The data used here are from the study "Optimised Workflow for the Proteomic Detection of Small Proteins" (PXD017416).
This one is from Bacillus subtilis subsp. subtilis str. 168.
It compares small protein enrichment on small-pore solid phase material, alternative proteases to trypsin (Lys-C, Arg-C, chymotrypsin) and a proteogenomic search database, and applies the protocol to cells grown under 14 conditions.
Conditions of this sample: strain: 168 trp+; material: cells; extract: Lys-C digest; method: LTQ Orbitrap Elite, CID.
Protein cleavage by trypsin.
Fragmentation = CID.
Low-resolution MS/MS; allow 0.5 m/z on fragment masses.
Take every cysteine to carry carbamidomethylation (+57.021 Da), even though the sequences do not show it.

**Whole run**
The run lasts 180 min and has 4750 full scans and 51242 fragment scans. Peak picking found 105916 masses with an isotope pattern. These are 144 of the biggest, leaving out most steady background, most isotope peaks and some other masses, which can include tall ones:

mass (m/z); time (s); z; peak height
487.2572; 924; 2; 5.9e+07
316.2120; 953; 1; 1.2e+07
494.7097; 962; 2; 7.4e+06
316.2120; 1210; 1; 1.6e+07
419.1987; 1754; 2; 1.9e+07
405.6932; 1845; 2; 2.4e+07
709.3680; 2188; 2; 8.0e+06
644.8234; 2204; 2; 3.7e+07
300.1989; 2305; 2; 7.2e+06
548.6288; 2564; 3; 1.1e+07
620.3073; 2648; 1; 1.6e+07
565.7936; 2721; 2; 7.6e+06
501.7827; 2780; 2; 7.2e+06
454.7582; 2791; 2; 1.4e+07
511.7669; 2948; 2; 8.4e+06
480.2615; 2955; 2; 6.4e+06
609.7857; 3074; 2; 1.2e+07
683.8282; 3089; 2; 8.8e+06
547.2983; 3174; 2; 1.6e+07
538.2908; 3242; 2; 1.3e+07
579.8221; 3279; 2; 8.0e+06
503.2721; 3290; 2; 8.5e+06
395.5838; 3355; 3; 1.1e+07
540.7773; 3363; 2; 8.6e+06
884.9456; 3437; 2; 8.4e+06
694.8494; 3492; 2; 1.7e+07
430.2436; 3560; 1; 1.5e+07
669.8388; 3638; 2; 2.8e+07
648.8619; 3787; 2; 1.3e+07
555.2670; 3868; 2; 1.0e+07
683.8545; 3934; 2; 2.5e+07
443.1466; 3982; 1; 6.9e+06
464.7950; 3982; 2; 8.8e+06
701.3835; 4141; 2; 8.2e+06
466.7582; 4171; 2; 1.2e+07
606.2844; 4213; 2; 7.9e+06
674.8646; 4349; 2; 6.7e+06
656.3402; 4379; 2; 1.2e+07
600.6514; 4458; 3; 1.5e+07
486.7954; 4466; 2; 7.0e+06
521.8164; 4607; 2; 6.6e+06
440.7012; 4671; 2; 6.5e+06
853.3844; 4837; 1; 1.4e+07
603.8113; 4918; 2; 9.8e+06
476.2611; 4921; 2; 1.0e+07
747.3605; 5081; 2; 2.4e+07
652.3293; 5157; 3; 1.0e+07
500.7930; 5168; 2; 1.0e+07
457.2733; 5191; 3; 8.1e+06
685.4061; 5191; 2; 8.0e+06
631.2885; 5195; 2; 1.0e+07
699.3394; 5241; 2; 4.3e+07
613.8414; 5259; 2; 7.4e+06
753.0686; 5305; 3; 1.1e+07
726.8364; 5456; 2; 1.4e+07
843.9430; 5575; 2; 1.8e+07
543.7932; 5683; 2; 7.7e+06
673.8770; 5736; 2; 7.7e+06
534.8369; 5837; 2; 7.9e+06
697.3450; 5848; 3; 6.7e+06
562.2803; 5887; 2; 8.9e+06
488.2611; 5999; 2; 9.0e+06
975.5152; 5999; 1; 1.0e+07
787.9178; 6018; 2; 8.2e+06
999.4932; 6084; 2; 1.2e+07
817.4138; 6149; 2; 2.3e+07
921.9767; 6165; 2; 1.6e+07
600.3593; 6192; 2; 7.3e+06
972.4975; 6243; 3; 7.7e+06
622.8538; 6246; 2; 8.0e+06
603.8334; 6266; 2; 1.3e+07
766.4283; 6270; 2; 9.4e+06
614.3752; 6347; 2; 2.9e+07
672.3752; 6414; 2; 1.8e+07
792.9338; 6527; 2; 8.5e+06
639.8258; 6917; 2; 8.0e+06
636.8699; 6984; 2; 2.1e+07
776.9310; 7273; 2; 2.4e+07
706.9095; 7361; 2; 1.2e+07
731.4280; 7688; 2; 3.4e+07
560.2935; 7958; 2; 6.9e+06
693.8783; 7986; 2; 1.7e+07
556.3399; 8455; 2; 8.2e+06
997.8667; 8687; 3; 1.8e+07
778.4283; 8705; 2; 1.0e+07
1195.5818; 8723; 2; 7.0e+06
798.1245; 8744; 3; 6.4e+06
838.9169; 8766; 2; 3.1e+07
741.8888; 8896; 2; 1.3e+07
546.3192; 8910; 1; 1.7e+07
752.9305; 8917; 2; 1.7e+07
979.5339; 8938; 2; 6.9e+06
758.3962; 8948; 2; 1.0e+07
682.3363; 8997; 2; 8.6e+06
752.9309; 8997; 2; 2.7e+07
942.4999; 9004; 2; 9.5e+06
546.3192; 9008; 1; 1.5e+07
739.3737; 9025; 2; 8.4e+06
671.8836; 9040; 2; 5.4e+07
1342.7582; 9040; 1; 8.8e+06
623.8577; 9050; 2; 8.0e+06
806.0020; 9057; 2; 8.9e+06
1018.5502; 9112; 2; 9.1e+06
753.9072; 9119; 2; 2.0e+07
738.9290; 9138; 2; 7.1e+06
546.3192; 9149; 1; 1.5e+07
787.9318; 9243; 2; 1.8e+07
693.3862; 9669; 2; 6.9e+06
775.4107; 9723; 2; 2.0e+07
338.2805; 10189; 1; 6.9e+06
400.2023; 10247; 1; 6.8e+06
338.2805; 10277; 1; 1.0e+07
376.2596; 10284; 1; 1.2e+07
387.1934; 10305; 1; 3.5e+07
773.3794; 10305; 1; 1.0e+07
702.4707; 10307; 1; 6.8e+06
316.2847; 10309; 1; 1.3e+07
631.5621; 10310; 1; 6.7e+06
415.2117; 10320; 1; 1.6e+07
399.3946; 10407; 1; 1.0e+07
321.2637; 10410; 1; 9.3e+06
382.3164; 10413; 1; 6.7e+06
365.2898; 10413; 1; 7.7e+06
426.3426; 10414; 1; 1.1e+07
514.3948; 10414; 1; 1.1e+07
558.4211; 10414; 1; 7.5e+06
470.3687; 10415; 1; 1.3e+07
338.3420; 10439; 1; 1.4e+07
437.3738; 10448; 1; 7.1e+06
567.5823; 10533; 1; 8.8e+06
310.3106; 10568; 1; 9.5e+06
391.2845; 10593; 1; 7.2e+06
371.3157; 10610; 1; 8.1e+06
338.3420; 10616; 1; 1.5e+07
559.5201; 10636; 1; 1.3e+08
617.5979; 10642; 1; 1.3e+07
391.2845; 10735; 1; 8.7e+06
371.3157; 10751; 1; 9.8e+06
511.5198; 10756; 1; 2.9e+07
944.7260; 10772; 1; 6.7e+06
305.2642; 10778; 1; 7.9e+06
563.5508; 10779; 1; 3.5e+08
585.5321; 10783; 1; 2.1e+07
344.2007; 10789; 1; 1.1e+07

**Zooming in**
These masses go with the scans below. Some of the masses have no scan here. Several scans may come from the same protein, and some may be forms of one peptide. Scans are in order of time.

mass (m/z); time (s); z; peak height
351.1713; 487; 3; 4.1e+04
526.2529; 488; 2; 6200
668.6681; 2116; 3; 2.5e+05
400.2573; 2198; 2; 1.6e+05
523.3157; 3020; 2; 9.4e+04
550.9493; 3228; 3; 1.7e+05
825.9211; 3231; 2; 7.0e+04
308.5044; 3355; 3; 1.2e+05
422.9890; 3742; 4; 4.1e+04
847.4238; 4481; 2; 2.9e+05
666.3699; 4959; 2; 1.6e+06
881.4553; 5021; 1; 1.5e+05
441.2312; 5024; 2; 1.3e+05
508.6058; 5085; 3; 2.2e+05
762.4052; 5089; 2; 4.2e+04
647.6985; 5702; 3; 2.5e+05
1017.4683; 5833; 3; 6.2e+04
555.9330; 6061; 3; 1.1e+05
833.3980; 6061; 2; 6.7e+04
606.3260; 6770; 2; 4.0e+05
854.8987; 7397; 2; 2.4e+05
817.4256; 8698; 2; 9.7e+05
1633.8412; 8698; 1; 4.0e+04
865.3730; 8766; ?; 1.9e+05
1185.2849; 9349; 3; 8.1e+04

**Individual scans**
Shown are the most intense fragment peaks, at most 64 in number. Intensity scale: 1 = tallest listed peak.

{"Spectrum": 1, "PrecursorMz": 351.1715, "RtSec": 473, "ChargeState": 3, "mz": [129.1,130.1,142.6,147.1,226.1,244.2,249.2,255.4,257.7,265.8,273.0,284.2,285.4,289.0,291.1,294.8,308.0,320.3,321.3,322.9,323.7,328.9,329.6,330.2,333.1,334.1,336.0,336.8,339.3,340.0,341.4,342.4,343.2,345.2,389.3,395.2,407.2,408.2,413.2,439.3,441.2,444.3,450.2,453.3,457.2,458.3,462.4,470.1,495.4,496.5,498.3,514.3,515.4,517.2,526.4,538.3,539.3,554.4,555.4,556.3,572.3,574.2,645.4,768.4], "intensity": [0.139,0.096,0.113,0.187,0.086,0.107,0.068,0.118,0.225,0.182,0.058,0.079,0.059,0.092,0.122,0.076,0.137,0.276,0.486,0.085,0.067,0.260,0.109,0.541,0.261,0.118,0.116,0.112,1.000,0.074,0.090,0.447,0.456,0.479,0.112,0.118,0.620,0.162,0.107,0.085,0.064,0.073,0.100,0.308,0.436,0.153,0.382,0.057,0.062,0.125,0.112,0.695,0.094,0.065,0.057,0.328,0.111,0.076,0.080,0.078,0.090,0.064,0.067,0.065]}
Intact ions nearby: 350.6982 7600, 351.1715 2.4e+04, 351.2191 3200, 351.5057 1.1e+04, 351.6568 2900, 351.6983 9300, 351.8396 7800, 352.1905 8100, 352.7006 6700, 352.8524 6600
Interpretation: RYSMTEHK
Reliability: 99%
Interpreted peaks: 147.1 -> y1, 284.2 -> y2, 142.6 -> y2 2+, 413.2 -> y3, 514.3 -> y4, 257.7 -> y4 2+, 645.4 -> y5, 407.2 -> b3, 538.3 -> b4, 768.4 -> b6, 453.3 -> b7 2+, 395.2 -> y3-H2O, 439.3 -> y7-H2O 2+, 444.3 -> b7-H2O 2+, 129.1 -> a1 or y1-H2O, 320.3 -> b2 or b5 2+, 345.2 -> precursor-H2O 3+, 408.2 -> b3 isotope, 515.4 -> y4 isotope, 539.3 -> b4 isotope

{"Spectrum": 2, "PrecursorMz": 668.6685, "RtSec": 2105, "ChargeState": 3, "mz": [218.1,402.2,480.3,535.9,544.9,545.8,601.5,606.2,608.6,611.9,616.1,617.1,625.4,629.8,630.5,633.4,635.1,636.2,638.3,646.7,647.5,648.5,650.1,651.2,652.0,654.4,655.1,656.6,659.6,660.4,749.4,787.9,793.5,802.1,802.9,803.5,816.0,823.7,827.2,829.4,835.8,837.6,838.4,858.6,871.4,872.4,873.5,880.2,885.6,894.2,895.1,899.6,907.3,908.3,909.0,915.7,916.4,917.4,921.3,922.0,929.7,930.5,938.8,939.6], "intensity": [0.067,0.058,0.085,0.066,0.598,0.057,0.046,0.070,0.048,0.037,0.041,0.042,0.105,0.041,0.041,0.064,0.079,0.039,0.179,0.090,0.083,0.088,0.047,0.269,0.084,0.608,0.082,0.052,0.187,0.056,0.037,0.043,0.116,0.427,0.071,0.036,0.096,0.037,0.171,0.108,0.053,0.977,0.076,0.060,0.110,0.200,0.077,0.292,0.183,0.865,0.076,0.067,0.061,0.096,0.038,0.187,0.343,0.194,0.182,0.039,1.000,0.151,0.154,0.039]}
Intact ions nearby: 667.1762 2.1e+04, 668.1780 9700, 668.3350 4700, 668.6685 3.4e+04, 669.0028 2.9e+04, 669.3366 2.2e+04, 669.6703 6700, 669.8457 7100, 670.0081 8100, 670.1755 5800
Interpretation: [Carbamyl]-GAYPGRAAEERGQSEAIAK
Reliability: 75%
Interpreted peaks: 218.1 -> y2, 803.5 -> y8, 480.3 -> y9 2+, 544.9 -> y10 2+, 916.4 -> b9, 802.1 -> b15 2+, 837.6 -> b16 2+, 894.2 -> b17 2+, 929.7 -> b18 2+, 917.4 -> b9 isotope

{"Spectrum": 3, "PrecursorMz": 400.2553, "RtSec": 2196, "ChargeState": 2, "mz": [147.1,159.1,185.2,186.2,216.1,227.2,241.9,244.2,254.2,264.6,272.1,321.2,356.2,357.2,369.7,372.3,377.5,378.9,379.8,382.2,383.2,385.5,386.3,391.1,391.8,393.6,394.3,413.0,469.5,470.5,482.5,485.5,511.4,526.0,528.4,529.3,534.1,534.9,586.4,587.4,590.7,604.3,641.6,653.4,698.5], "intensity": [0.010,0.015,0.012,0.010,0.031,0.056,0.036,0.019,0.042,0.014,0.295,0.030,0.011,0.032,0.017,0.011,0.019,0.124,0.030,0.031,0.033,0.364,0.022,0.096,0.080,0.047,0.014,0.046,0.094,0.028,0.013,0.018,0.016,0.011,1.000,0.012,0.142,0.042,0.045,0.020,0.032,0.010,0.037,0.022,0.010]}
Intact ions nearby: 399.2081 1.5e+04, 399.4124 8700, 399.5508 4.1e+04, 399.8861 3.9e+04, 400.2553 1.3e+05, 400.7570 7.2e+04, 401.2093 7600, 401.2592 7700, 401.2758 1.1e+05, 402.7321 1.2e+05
Interpretation: TGIPLK[Carbamyl]K
Reliability: 90%
Interpreted peaks: 528.4 -> y4, 641.6 -> y5, 321.2 -> y5 2+, 272.1 -> b3, 653.4 -> b6, 254.2 -> b3-H2O, 391.1 -> precursor-H2O 2+, 529.3 -> y4 isotope

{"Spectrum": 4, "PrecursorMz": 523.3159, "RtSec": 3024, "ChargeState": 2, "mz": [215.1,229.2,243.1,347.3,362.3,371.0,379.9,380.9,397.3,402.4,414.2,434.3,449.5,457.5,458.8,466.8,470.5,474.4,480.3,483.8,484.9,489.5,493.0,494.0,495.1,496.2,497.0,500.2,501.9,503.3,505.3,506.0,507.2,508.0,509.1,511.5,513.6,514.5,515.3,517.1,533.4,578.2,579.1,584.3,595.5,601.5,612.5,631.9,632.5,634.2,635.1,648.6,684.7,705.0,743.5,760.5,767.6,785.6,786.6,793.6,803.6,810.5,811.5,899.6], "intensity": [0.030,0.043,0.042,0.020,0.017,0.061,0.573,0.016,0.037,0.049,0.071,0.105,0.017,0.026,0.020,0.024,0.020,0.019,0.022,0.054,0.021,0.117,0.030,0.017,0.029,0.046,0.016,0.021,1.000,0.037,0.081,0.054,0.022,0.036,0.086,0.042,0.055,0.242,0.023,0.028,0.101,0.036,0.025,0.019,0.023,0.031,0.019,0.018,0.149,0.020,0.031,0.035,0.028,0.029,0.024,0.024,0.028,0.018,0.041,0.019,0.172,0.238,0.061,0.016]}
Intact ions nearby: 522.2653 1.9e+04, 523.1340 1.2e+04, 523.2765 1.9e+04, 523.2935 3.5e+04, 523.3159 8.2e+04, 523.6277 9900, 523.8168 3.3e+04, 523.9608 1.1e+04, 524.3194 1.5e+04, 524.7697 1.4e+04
Interpretation: LEK[Carbamyl]VVSSLK
Reliability: 90%
Interpreted peaks: 347.3 -> y3, 434.3 -> y4, 533.4 -> y5, 632.5 -> y6, 803.6 -> y7, 414.2 -> b3, 899.6 -> b8, 397.3 -> b3-NH3, 595.5 -> b5-NH3, 215.1 -> a2, 514.5 -> precursor-H2O 2+

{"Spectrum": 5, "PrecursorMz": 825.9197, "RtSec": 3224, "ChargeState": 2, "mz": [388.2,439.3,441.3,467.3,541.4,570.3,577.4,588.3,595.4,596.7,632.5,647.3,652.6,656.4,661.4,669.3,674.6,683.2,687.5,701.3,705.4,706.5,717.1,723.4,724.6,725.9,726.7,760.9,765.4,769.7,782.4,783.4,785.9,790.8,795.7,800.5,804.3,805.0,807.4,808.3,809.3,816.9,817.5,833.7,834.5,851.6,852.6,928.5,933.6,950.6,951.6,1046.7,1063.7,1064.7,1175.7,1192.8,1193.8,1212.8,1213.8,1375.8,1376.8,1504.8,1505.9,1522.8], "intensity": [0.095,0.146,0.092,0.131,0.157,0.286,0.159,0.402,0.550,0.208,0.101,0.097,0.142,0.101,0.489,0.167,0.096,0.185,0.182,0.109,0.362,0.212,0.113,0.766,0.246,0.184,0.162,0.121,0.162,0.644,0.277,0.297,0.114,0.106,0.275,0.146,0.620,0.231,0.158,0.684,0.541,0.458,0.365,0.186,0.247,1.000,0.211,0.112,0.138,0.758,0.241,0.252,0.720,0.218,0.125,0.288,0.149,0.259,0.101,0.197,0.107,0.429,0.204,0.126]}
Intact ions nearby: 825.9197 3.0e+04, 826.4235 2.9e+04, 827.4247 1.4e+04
Interpretation: LSEEELVQQRYEK
Reliability: 99%
Interpreted peaks: 439.3 -> y3, 595.4 -> y4, 723.4 -> y5, 851.6 -> y6, 950.6 -> y7, 1063.7 -> y8, 1192.8 -> y9, 661.4 -> y10 2+, 725.9 -> y11 2+, 769.7 -> y12 2+, 588.3 -> b5, 701.3 -> b6, 800.5 -> b7, 928.5 -> b8, 1212.8 -> b10, 1375.8 -> b11, 1504.8 -> b12, 577.4 -> y4-H2O, 834.5 -> y6-NH3, 1175.7 -> y9-NH3, 441.3 -> b4-H2O, 570.3 -> b5-H2O, 782.4 -> b7-H2O, 816.9 -> precursor-H2O 2+, 724.6 -> y5 isotope, 852.6 -> y6 isotope, 951.6 -> y7 isotope, 1064.7 -> y8 isotope, 1193.8 -> y9 isotope, 1213.8 -> b10 isotope, 1376.8 -> b11 isotope, 1505.9 -> b12 isotope

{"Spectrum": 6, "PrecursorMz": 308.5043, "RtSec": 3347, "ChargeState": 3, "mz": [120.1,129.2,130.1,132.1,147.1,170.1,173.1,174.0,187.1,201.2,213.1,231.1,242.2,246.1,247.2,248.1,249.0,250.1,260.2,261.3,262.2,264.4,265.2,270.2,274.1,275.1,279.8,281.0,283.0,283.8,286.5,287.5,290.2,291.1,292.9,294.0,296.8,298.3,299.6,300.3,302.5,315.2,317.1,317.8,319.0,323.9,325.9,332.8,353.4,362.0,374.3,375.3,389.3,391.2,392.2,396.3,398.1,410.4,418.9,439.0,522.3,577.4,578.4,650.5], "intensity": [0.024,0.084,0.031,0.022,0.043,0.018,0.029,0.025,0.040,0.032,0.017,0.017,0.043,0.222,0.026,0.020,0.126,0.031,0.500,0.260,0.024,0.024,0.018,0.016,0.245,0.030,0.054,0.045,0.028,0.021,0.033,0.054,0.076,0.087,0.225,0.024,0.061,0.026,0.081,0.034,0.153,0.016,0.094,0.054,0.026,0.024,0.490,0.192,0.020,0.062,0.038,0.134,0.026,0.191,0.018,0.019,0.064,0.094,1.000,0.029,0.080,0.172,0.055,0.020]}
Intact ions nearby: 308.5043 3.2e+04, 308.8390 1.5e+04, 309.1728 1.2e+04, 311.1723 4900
Interpretation: SWKFDIK
Reliability: 99%
Interpreted peaks: 147.1 -> y1, 260.2 -> y2, 375.3 -> y3, 522.3 -> y4, 650.5 -> y5, 325.9 -> y5 2+, 418.9 -> y6 2+, 274.1 -> b2, 332.8 -> b5 2+, 129.2 -> y1-H2O, 246.1 -> a2, 302.5 -> precursor-H2O 3+, 120.1 -> imm(F)

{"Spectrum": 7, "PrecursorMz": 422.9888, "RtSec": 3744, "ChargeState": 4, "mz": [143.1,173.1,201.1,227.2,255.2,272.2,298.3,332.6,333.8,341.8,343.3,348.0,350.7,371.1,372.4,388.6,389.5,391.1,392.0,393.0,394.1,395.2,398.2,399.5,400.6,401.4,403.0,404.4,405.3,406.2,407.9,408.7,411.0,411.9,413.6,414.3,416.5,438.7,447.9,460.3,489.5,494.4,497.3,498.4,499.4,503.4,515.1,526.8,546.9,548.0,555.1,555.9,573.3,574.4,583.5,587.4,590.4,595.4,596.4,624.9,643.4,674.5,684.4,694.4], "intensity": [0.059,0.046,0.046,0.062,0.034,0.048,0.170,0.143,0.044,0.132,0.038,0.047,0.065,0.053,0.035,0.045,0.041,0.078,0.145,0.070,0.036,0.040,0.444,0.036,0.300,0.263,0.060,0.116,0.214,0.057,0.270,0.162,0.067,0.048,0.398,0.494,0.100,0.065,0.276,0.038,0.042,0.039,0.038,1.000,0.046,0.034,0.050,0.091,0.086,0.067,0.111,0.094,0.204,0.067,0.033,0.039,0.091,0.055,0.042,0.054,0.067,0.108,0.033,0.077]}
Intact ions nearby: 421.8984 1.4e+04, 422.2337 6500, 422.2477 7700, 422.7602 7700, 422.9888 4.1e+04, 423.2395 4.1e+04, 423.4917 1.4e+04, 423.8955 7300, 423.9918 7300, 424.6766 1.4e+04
Interpretation: not identified

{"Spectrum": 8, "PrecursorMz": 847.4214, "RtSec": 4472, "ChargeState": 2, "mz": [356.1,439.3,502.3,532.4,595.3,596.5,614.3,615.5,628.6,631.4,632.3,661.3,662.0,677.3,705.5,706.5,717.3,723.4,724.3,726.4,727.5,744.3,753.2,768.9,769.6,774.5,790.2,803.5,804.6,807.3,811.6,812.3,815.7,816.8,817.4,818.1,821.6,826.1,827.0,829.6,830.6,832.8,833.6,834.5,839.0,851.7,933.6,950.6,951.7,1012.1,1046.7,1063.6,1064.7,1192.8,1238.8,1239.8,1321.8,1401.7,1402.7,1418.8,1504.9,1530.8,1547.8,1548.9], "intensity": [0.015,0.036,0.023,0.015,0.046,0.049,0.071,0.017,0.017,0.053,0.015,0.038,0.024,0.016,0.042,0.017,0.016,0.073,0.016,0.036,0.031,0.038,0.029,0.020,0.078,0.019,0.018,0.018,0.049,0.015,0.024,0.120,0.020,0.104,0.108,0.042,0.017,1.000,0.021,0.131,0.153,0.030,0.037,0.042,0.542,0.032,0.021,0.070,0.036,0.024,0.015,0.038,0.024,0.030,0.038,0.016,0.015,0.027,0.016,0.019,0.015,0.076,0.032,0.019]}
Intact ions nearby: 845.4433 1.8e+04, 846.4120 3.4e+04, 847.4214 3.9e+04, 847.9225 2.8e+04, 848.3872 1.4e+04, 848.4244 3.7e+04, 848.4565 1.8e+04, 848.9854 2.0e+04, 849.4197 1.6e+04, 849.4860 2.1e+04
Compared with scan 5, this peptide measures about 43.00 Da heavier. Recurring here: scan 5's y3, y4, y5, y7, y8, y10 2+ and y12 2+. Shifted by that mass: scan 5's b5 to 631.4, b6 to 744.3, b12 to 1547.8.
Interpretation: [Carbamyl]-LSEEELVQQRYEK
Reliability: 85%
Interpreted peaks: 439.3 -> y3, 595.3 -> y4, 723.4 -> y5, 950.6 -> y7, 1063.6 -> y8, 661.3 -> y10 2+, 769.6 -> y12 2+, 502.3 -> b4, 631.4 -> b5, 744.3 -> b6, 1547.8 -> b12, 705.5 -> y5-H2O, 834.5 -> y6-NH3, 614.3 -> b5-NH3, 1401.7 -> b11-NH3, 1530.8 -> b12-NH3, 632.3 -> b5 isotope, 706.5 -> y5-H2O isotope, 724.3 -> y5 isotope, 951.7 -> y7 isotope, 1064.7 -> y8 isotope, 1402.7 -> b11-NH3 isotope, 1548.9 -> b12 isotope

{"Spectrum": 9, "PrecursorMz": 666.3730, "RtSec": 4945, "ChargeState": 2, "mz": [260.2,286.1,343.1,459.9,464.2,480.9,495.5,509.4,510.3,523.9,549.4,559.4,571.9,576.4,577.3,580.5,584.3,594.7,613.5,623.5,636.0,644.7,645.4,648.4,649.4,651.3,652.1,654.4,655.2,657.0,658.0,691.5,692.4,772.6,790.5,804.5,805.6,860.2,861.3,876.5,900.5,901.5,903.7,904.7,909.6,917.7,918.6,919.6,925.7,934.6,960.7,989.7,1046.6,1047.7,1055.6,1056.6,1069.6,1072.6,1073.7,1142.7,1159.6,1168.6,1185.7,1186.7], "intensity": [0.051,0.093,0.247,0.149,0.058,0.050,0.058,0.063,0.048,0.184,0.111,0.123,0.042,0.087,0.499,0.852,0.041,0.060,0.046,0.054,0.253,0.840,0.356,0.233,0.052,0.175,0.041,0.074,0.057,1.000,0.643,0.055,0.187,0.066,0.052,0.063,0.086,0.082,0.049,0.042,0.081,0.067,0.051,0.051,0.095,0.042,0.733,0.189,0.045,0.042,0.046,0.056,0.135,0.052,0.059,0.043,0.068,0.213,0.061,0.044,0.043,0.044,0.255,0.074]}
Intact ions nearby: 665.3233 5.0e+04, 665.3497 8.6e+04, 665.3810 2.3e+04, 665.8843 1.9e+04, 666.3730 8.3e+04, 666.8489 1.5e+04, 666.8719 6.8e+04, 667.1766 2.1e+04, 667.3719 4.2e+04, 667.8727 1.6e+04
Interpretation: [Carbamyl]-ELGAPERLYLK
Reliability: 85%
Interpreted peaks: 260.2 -> y2, 692.4 -> y5, 918.6 -> y7, 459.9 -> y7 2+, 989.7 -> y8, 1046.6 -> y9, 523.9 -> y9 2+, 580.5 -> y10 2+, 286.1 -> b2, 343.1 -> b3, 909.6 -> b8, 1072.6 -> b9, 1185.7 -> b10, 804.5 -> y6-NH3, 900.5 -> y7-H2O, 1142.7 -> y10-NH3, 1055.6 -> b9-NH3, 1168.6 -> b10-NH3, 657.0 -> precursor-H2O 2+, 919.6 -> y7 isotope, 1047.7 -> y9 isotope, 1056.6 -> b9-NH3 isotope, 1073.7 -> b9 isotope, 1186.7 -> b10 isotope

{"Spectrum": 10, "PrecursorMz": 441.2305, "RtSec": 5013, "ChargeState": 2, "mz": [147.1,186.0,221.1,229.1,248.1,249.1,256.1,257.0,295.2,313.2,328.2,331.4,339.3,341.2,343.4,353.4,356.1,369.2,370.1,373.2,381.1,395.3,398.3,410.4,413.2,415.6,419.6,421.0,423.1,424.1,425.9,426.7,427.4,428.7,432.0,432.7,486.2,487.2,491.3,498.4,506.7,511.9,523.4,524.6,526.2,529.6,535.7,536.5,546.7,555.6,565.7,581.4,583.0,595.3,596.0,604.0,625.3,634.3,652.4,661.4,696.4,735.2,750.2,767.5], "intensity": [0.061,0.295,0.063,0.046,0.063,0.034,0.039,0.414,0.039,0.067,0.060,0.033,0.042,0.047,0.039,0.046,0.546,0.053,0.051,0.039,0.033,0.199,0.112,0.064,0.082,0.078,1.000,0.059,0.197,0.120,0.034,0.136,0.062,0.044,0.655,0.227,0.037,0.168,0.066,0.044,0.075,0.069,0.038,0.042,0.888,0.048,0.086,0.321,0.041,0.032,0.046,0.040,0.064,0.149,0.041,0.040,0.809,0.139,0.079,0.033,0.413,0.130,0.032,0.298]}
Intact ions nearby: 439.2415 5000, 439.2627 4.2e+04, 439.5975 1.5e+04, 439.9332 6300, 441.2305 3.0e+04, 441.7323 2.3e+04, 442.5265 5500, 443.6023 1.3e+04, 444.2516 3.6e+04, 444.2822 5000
Interpretation: [Carbamyl]-AAAVMFTK
Reliability: 90%
Interpreted peaks: 147.1 -> y1, 248.1 -> y2, 395.3 -> y3, 526.2 -> y4, 625.3 -> y5, 696.4 -> y6, 767.5 -> y7, 186.0 -> b2, 257.0 -> b3, 356.1 -> b4, 487.2 -> b5, 634.3 -> b6, 735.2 -> b7, 229.1 -> a3, 432.0 -> precursor-H2O 2+

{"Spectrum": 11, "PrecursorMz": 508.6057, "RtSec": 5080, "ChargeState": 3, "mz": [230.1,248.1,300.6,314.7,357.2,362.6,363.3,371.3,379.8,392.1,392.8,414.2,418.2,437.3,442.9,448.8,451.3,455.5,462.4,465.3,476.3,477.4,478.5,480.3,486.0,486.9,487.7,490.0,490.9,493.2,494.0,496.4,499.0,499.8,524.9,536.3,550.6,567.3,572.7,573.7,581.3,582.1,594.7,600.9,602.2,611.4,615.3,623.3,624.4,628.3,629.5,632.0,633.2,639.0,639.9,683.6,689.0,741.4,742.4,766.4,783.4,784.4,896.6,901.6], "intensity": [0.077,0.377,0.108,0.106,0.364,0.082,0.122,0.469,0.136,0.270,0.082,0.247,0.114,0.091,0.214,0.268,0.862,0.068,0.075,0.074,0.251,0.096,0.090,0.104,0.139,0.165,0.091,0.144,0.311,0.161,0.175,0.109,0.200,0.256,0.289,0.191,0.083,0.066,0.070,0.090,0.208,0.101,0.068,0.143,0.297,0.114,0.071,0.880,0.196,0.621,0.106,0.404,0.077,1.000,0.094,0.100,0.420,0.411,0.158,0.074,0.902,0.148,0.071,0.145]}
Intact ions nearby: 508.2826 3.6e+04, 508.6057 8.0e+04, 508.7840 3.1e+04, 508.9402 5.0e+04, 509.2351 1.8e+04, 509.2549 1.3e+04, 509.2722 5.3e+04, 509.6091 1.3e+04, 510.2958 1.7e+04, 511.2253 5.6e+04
Interpretation: FNRPIICFIDTK
Reliability: 99%
Interpreted peaks: 248.1 -> y2, 363.3 -> y3, 476.3 -> y4, 623.3 -> y5, 783.4 -> y6, 392.1 -> y6 2+, 896.6 -> y7, 448.8 -> y7 2+, 632.0 -> y10 2+, 689.0 -> y11 2+, 418.2 -> b3, 628.3 -> b5, 314.7 -> b5 2+, 741.4 -> b6, 371.3 -> b6 2+, 451.3 -> b7 2+, 524.9 -> b8 2+, 581.3 -> b9 2+, 639.0 -> b10 2+, 230.1 -> y2-H2O, 766.4 -> y6-NH3, 477.4 -> y4 isotope, 624.4 -> y5 isotope, 629.5 -> b5 isotope, 742.4 -> b6 isotope, 784.4 -> y6 isotope

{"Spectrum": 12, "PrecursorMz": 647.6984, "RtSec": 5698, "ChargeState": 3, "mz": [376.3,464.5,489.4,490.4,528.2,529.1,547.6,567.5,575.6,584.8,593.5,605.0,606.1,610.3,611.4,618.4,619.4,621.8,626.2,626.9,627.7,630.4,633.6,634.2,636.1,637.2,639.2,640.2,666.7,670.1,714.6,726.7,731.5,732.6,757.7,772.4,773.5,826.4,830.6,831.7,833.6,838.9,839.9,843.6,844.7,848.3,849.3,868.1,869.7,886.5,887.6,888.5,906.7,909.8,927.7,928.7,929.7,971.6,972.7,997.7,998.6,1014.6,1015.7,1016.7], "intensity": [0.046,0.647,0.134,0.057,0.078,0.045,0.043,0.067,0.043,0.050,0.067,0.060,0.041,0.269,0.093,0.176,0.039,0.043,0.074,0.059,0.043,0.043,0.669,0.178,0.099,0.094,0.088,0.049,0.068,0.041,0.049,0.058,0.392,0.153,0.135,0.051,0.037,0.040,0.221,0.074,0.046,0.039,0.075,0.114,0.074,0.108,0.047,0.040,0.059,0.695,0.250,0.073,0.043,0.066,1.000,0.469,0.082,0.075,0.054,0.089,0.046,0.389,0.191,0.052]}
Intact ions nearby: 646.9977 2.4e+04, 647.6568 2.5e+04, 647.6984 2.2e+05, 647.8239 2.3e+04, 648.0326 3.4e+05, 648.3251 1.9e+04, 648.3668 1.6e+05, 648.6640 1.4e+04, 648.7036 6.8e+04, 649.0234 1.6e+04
Interpretation: [Carbamyl]-APRLEFEKPVIELQTK
Reliability: 70%
Interpreted peaks: 376.3 -> y3, 489.4 -> y4, 618.4 -> y5, 731.5 -> y6, 830.6 -> y7, 927.7 -> y8, 464.5 -> y8 2+, 610.3 -> b5, 886.5 -> b7, 1014.6 -> b8, 490.4 -> y4 isotope, 611.4 -> b5 isotope, 619.4 -> y5 isotope, 732.6 -> y6 isotope, 831.7 -> y7 isotope, 887.6 -> b7 isotope, 928.7 -> y8 isotope, 1015.7 -> b8 isotope

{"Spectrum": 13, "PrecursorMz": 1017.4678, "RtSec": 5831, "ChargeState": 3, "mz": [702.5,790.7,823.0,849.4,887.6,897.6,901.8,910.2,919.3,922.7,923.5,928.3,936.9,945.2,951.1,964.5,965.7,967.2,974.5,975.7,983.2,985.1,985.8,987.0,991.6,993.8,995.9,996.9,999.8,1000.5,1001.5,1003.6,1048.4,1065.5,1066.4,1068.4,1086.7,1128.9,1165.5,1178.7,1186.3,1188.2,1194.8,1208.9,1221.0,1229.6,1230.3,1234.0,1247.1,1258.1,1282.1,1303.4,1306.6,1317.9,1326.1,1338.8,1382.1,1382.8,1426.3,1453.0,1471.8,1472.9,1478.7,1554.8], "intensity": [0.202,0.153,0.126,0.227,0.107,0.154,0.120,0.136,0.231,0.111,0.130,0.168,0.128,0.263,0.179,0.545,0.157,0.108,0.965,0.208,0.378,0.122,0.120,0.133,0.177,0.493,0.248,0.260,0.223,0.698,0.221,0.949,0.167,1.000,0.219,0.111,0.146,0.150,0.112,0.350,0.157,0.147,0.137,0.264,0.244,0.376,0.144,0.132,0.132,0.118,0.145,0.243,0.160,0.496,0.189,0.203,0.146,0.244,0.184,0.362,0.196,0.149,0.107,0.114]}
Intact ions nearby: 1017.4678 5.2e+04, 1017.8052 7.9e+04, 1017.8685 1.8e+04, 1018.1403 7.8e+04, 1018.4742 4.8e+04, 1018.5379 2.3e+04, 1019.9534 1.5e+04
Interpretation: STVSAFSDQYQQETGDQLTDFNK[Carbamyl]GNVK
Reliability: 90%
Interpreted peaks: 702.5 -> y6, 849.4 -> y7, 964.5 -> y8, 1065.5 -> y9, 1178.7 -> y10, 1306.6 -> y11, 1478.7 -> y13, 790.7 -> y14 2+, 919.3 -> y16 2+, 983.2 -> y17 2+, 1128.9 -> y19 2+, 1186.3 -> y20 2+, 1229.6 -> y21 2+, 1303.4 -> y22 2+, 1338.8 -> y23 2+, 1382.1 -> y24 2+, 923.5 -> b9, 1086.7 -> b10, 1471.8 -> b13, 936.9 -> b17 2+, 993.8 -> b18 2+, 1317.9 -> b23 2+, 1453.0 -> b26 2+, 1068.4 -> b10-H2O, 965.7 -> y8 isotope, 1066.4 -> y9 isotope, 1472.9 -> b13 isotope

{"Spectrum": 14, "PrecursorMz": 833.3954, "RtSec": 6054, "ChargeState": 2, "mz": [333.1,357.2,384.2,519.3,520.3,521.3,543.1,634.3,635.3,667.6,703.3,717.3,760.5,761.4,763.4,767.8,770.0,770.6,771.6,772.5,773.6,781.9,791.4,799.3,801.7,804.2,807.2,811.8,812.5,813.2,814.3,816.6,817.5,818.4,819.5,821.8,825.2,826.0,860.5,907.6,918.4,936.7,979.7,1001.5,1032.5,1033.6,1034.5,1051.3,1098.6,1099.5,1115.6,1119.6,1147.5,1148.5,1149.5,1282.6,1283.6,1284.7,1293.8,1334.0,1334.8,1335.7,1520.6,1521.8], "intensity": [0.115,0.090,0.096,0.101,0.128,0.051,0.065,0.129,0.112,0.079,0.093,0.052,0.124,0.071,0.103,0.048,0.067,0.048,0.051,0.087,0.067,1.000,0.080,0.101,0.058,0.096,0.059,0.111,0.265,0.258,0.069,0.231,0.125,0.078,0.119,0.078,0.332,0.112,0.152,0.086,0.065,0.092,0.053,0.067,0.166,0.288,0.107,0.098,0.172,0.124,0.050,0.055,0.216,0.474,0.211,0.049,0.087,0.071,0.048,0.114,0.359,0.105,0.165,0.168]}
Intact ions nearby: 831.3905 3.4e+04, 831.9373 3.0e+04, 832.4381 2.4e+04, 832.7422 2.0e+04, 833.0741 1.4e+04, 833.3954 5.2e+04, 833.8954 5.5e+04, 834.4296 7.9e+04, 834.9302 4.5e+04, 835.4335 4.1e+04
Interpretation: RQVPASMFDDWWK
Reliability: 90%
Interpreted peaks: 333.1 -> y2, 519.3 -> y3, 634.3 -> y4, 1282.6 -> y10, 384.2 -> b3, 770.6 -> b7, 1032.5 -> b9, 1147.5 -> b10, 760.5 -> b12 2+, 1119.6 -> a10, 825.2 -> precursor-NH3 2+

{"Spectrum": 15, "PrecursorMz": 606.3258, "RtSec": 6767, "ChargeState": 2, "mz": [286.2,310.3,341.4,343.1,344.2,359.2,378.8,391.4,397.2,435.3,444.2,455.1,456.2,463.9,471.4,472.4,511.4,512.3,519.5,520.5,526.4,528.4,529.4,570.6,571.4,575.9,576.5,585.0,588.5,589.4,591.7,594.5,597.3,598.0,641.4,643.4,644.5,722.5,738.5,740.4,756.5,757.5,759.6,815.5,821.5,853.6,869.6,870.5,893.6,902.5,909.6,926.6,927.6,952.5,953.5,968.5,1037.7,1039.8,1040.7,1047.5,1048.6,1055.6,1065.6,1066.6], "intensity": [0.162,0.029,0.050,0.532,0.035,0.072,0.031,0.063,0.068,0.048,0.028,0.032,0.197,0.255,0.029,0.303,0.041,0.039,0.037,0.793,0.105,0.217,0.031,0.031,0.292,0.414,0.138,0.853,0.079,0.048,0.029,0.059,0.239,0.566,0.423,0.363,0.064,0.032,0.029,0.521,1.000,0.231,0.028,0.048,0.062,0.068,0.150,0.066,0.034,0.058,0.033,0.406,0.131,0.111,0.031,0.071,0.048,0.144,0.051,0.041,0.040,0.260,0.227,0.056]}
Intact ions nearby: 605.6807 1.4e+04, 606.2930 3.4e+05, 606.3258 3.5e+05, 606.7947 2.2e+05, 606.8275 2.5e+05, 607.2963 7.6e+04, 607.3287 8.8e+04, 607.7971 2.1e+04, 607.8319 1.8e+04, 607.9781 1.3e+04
Interpretation: [Carbamyl]-ELGIIDHMIK
Reliability: 90%
Interpreted peaks: 391.4 -> y3, 528.4 -> y4, 643.4 -> y5, 756.5 -> y6, 378.8 -> y6 2+, 869.6 -> y7, 435.3 -> y7 2+, 926.6 -> y8, 463.9 -> y8 2+, 1039.8 -> y9, 520.5 -> y9 2+, 286.2 -> b2, 343.1 -> b3, 456.2 -> b4, 821.5 -> b7, 952.5 -> b8, 1065.6 -> b9, 738.5 -> y6-H2O, 909.6 -> y8-NH3, 597.3 -> precursor-H2O 2+, 529.4 -> y4 isotope, 644.5 -> y5 isotope, 757.5 -> y6 isotope, 870.5 -> y7 isotope, 927.6 -> y8 isotope, 953.5 -> b8 isotope, 1040.7 -> y9 isotope, 1066.6 -> b9 isotope

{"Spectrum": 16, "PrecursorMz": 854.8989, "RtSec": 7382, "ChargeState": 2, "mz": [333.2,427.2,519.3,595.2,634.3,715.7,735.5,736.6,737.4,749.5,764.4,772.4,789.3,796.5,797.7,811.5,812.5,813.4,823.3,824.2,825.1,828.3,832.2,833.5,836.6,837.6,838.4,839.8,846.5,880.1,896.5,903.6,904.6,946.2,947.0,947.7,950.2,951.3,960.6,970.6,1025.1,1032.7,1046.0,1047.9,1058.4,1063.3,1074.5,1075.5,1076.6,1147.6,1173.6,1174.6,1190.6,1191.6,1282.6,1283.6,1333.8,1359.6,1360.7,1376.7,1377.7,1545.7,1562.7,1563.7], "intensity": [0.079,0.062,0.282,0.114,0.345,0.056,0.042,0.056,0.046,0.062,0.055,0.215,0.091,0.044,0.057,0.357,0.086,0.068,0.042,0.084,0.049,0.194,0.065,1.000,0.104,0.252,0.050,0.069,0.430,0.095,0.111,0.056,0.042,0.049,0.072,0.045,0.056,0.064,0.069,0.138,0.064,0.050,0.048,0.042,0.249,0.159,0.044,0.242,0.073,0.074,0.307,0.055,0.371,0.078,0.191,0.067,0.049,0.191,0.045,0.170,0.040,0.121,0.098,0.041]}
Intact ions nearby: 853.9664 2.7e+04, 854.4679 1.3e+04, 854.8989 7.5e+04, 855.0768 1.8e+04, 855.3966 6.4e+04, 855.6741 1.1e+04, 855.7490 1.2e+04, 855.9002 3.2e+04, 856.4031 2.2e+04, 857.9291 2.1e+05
Compared with scan 14, this peptide measures about 43.01 Da heavier. The peaks in common include that scan's y2, y3, y4 and y10. Moved by the same mass: that scan's b3 to 427.2, b7 to 813.4, b9 to 1075.5, b10 to 1190.6.
Interpretation: [Carbamyl]-RQVPASMFDDWWK
Reliability: 70%
Interpreted peaks: 333.2 -> y2, 519.3 -> y3, 634.3 -> y4, 749.5 -> y5, 896.5 -> y6, 1282.6 -> y10, 427.2 -> b3, 595.2 -> b5, 813.4 -> b7, 960.6 -> b8, 1075.5 -> b9, 1190.6 -> b10, 1376.7 -> b11, 1562.7 -> b12, 796.5 -> b7-NH3, 1173.6 -> b10-NH3, 1359.6 -> b11-NH3, 1545.7 -> b12-NH3, 1076.6 -> b9 isotope, 1174.6 -> b10-NH3 isotope, 1191.6 -> b10 isotope, 1283.6 -> y10 isotope, 1360.7 -> b11-NH3 isotope, 1377.7 -> b11 isotope, 1563.7 -> b12 isotope

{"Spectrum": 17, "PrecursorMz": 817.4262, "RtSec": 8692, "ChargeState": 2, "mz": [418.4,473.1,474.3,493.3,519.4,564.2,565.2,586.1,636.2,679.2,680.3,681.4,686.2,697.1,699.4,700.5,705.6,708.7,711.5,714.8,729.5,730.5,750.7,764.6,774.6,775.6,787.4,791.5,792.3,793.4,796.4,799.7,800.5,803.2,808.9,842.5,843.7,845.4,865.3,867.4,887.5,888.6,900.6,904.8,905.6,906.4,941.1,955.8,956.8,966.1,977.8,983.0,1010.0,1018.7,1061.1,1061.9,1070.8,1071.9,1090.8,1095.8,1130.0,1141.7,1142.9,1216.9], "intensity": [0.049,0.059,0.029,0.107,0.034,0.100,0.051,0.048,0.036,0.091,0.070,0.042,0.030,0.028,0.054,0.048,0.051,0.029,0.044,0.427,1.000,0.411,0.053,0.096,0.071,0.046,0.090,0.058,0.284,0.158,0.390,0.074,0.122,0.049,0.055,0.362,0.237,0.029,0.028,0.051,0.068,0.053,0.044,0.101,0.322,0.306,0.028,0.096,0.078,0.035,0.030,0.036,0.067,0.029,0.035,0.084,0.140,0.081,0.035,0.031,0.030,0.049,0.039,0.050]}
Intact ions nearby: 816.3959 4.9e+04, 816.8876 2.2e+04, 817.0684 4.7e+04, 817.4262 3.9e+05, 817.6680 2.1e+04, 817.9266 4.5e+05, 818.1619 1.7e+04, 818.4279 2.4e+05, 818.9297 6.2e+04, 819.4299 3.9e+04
Interpretation: [Carbamyl]-YGDGGADLLPLTGLTK
Reliability: 85%
Interpreted peaks: 519.4 -> y5, 729.5 -> y7, 842.5 -> y8, 955.8 -> y9, 1070.8 -> y10, 1141.7 -> y11, 714.8 -> y15 2+, 493.3 -> b5, 564.2 -> b6, 679.2 -> b7, 792.3 -> b8, 905.6 -> b9, 711.5 -> y7-H2O, 887.5 -> b9-H2O, 730.5 -> y7 isotope, 793.4 -> b8 isotope, 843.7 -> y8 isotope, 1071.9 -> y10 isotope, 1142.9 -> y11 isotope

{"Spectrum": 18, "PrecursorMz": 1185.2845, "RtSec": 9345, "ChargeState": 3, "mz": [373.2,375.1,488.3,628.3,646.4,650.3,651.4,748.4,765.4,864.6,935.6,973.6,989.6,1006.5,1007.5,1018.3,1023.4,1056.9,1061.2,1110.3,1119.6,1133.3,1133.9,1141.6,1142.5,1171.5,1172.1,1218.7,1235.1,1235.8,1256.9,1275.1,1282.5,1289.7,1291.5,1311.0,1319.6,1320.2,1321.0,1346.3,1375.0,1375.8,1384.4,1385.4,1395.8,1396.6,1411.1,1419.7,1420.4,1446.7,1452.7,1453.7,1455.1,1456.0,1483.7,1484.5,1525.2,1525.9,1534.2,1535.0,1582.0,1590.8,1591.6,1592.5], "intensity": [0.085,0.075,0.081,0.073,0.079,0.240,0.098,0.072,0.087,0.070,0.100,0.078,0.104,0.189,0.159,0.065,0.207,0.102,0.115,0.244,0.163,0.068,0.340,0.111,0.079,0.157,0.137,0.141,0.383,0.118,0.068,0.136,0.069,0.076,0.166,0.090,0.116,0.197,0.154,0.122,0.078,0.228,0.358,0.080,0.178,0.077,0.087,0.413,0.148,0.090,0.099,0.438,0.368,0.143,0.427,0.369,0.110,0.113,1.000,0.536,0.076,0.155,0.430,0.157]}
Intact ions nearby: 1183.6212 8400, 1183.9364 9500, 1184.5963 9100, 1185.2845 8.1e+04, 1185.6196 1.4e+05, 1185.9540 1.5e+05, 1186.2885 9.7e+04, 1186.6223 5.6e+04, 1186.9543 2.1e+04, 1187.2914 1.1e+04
Interpretation: [Carbamyl]-IAFITGAAQGIGEAVARTLASQGAHIAAVDYNPEK
Reliability: 80%
Interpreted peaks: 373.2 -> y3, 650.3 -> y5, 765.4 -> y6, 864.6 -> y7, 935.6 -> y8, 1006.5 -> y9, 1119.6 -> y10, 1256.9 -> y11, 1056.9 -> y20 2+, 1141.6 -> y22 2+, 1235.1 -> y24 2+, 1291.5 -> y25 2+, 1319.6 -> y26 2+, 1419.7 -> y28 2+, 1455.1 -> y29 2+, 1483.7 -> y30 2+, 1590.8 -> y32 2+, 375.1 -> b3, 488.3 -> b4, 646.4 -> b6, 973.6 -> b10, 1275.1 -> b26 2+, 1452.7 -> b30 2+, 1591.6 -> b32 2+, 628.3 -> b6-H2O, 1534.2 -> b31 2+ or y31 2+, 651.4 -> y5 isotope

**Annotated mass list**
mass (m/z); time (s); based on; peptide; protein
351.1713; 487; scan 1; RYSMTEHK; nadE
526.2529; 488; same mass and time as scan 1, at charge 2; RYSMTEHK; nadE
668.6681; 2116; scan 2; [Carbamyl]-GAYPGRAAEERGQSEAIAK (uncertain); accA, if the peptide is right
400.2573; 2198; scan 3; TGIPLK[Carbamyl]K; dhbA
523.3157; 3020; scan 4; LEK[Carbamyl]VVSSLK; dhbA
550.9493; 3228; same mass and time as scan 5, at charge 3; LSEEELVQQRYEK; accA
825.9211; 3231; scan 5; LSEEELVQQRYEK; accA
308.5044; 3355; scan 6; SWKFDIK; nadE
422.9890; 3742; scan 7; unknown; -
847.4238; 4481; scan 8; [Carbamyl]-LSEEELVQQRYEK; accA
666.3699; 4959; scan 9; [Carbamyl]-ELGAPERLYLK; nadE
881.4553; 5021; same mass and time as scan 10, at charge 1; [Carbamyl]-AAAVMFTK; dhbA
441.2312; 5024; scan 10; [Carbamyl]-AAAVMFTK; dhbA
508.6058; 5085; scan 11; FNRPIICFIDTK; accA
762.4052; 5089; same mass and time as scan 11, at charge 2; FNRPIICFIDTK; accA
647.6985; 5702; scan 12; [Carbamyl]-APRLEFEKPVIELQTK (uncertain); accA, if the peptide is right
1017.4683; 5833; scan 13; STVSAFSDQYQQETGDQLTDFNK[Carbamyl]GNVK; nadE
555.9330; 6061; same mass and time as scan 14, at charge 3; RQVPASMFDDWWK; nadE
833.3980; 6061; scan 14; RQVPASMFDDWWK; nadE
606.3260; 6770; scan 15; [Carbamyl]-ELGIIDHMIK; accA
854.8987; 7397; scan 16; [Carbamyl]-RQVPASMFDDWWK (uncertain); nadE, if the peptide is right
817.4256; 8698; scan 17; [Carbamyl]-YGDGGADLLPLTGLTK; nadE
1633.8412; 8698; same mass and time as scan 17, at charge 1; [Carbamyl]-YGDGGADLLPLTGLTK; nadE
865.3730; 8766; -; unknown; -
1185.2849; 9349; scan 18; [Carbamyl]-IAFITGAAQGIGEAVARTLASQGAHIAAVDYNPEK (uncertain); dhbA, if the peptide is right

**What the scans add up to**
- Scans 1, 6, 9, 13, 14 and 17: 6 peptides of NH(3)-dependent NAD(+) synthetase (nadE, P08164). These scans cover residues 103-136, 172-187, 196-206 and 252-272 of its 272 residues. Scan 16 may belong here too.
- Scans 3, 4 and 10: 3 peptides of 2,3-dihydro-2,3-dihydroxybenzoate dehydrogenase (dhbA, P39071). These scans cover residues 45-53, 162-169 and 218-224 of its 261 residues. Scan 18 may belong here too.
- Scans 5, 8, 11 and 15: 3 peptides of Acetyl-coenzyme A carboxylase carboxyl transferase subunit alpha (accA, O34847). These scans cover residues 149-160, 256-265 and 296-308 of its 325 residues. Scans 2 and 12 may belong here too.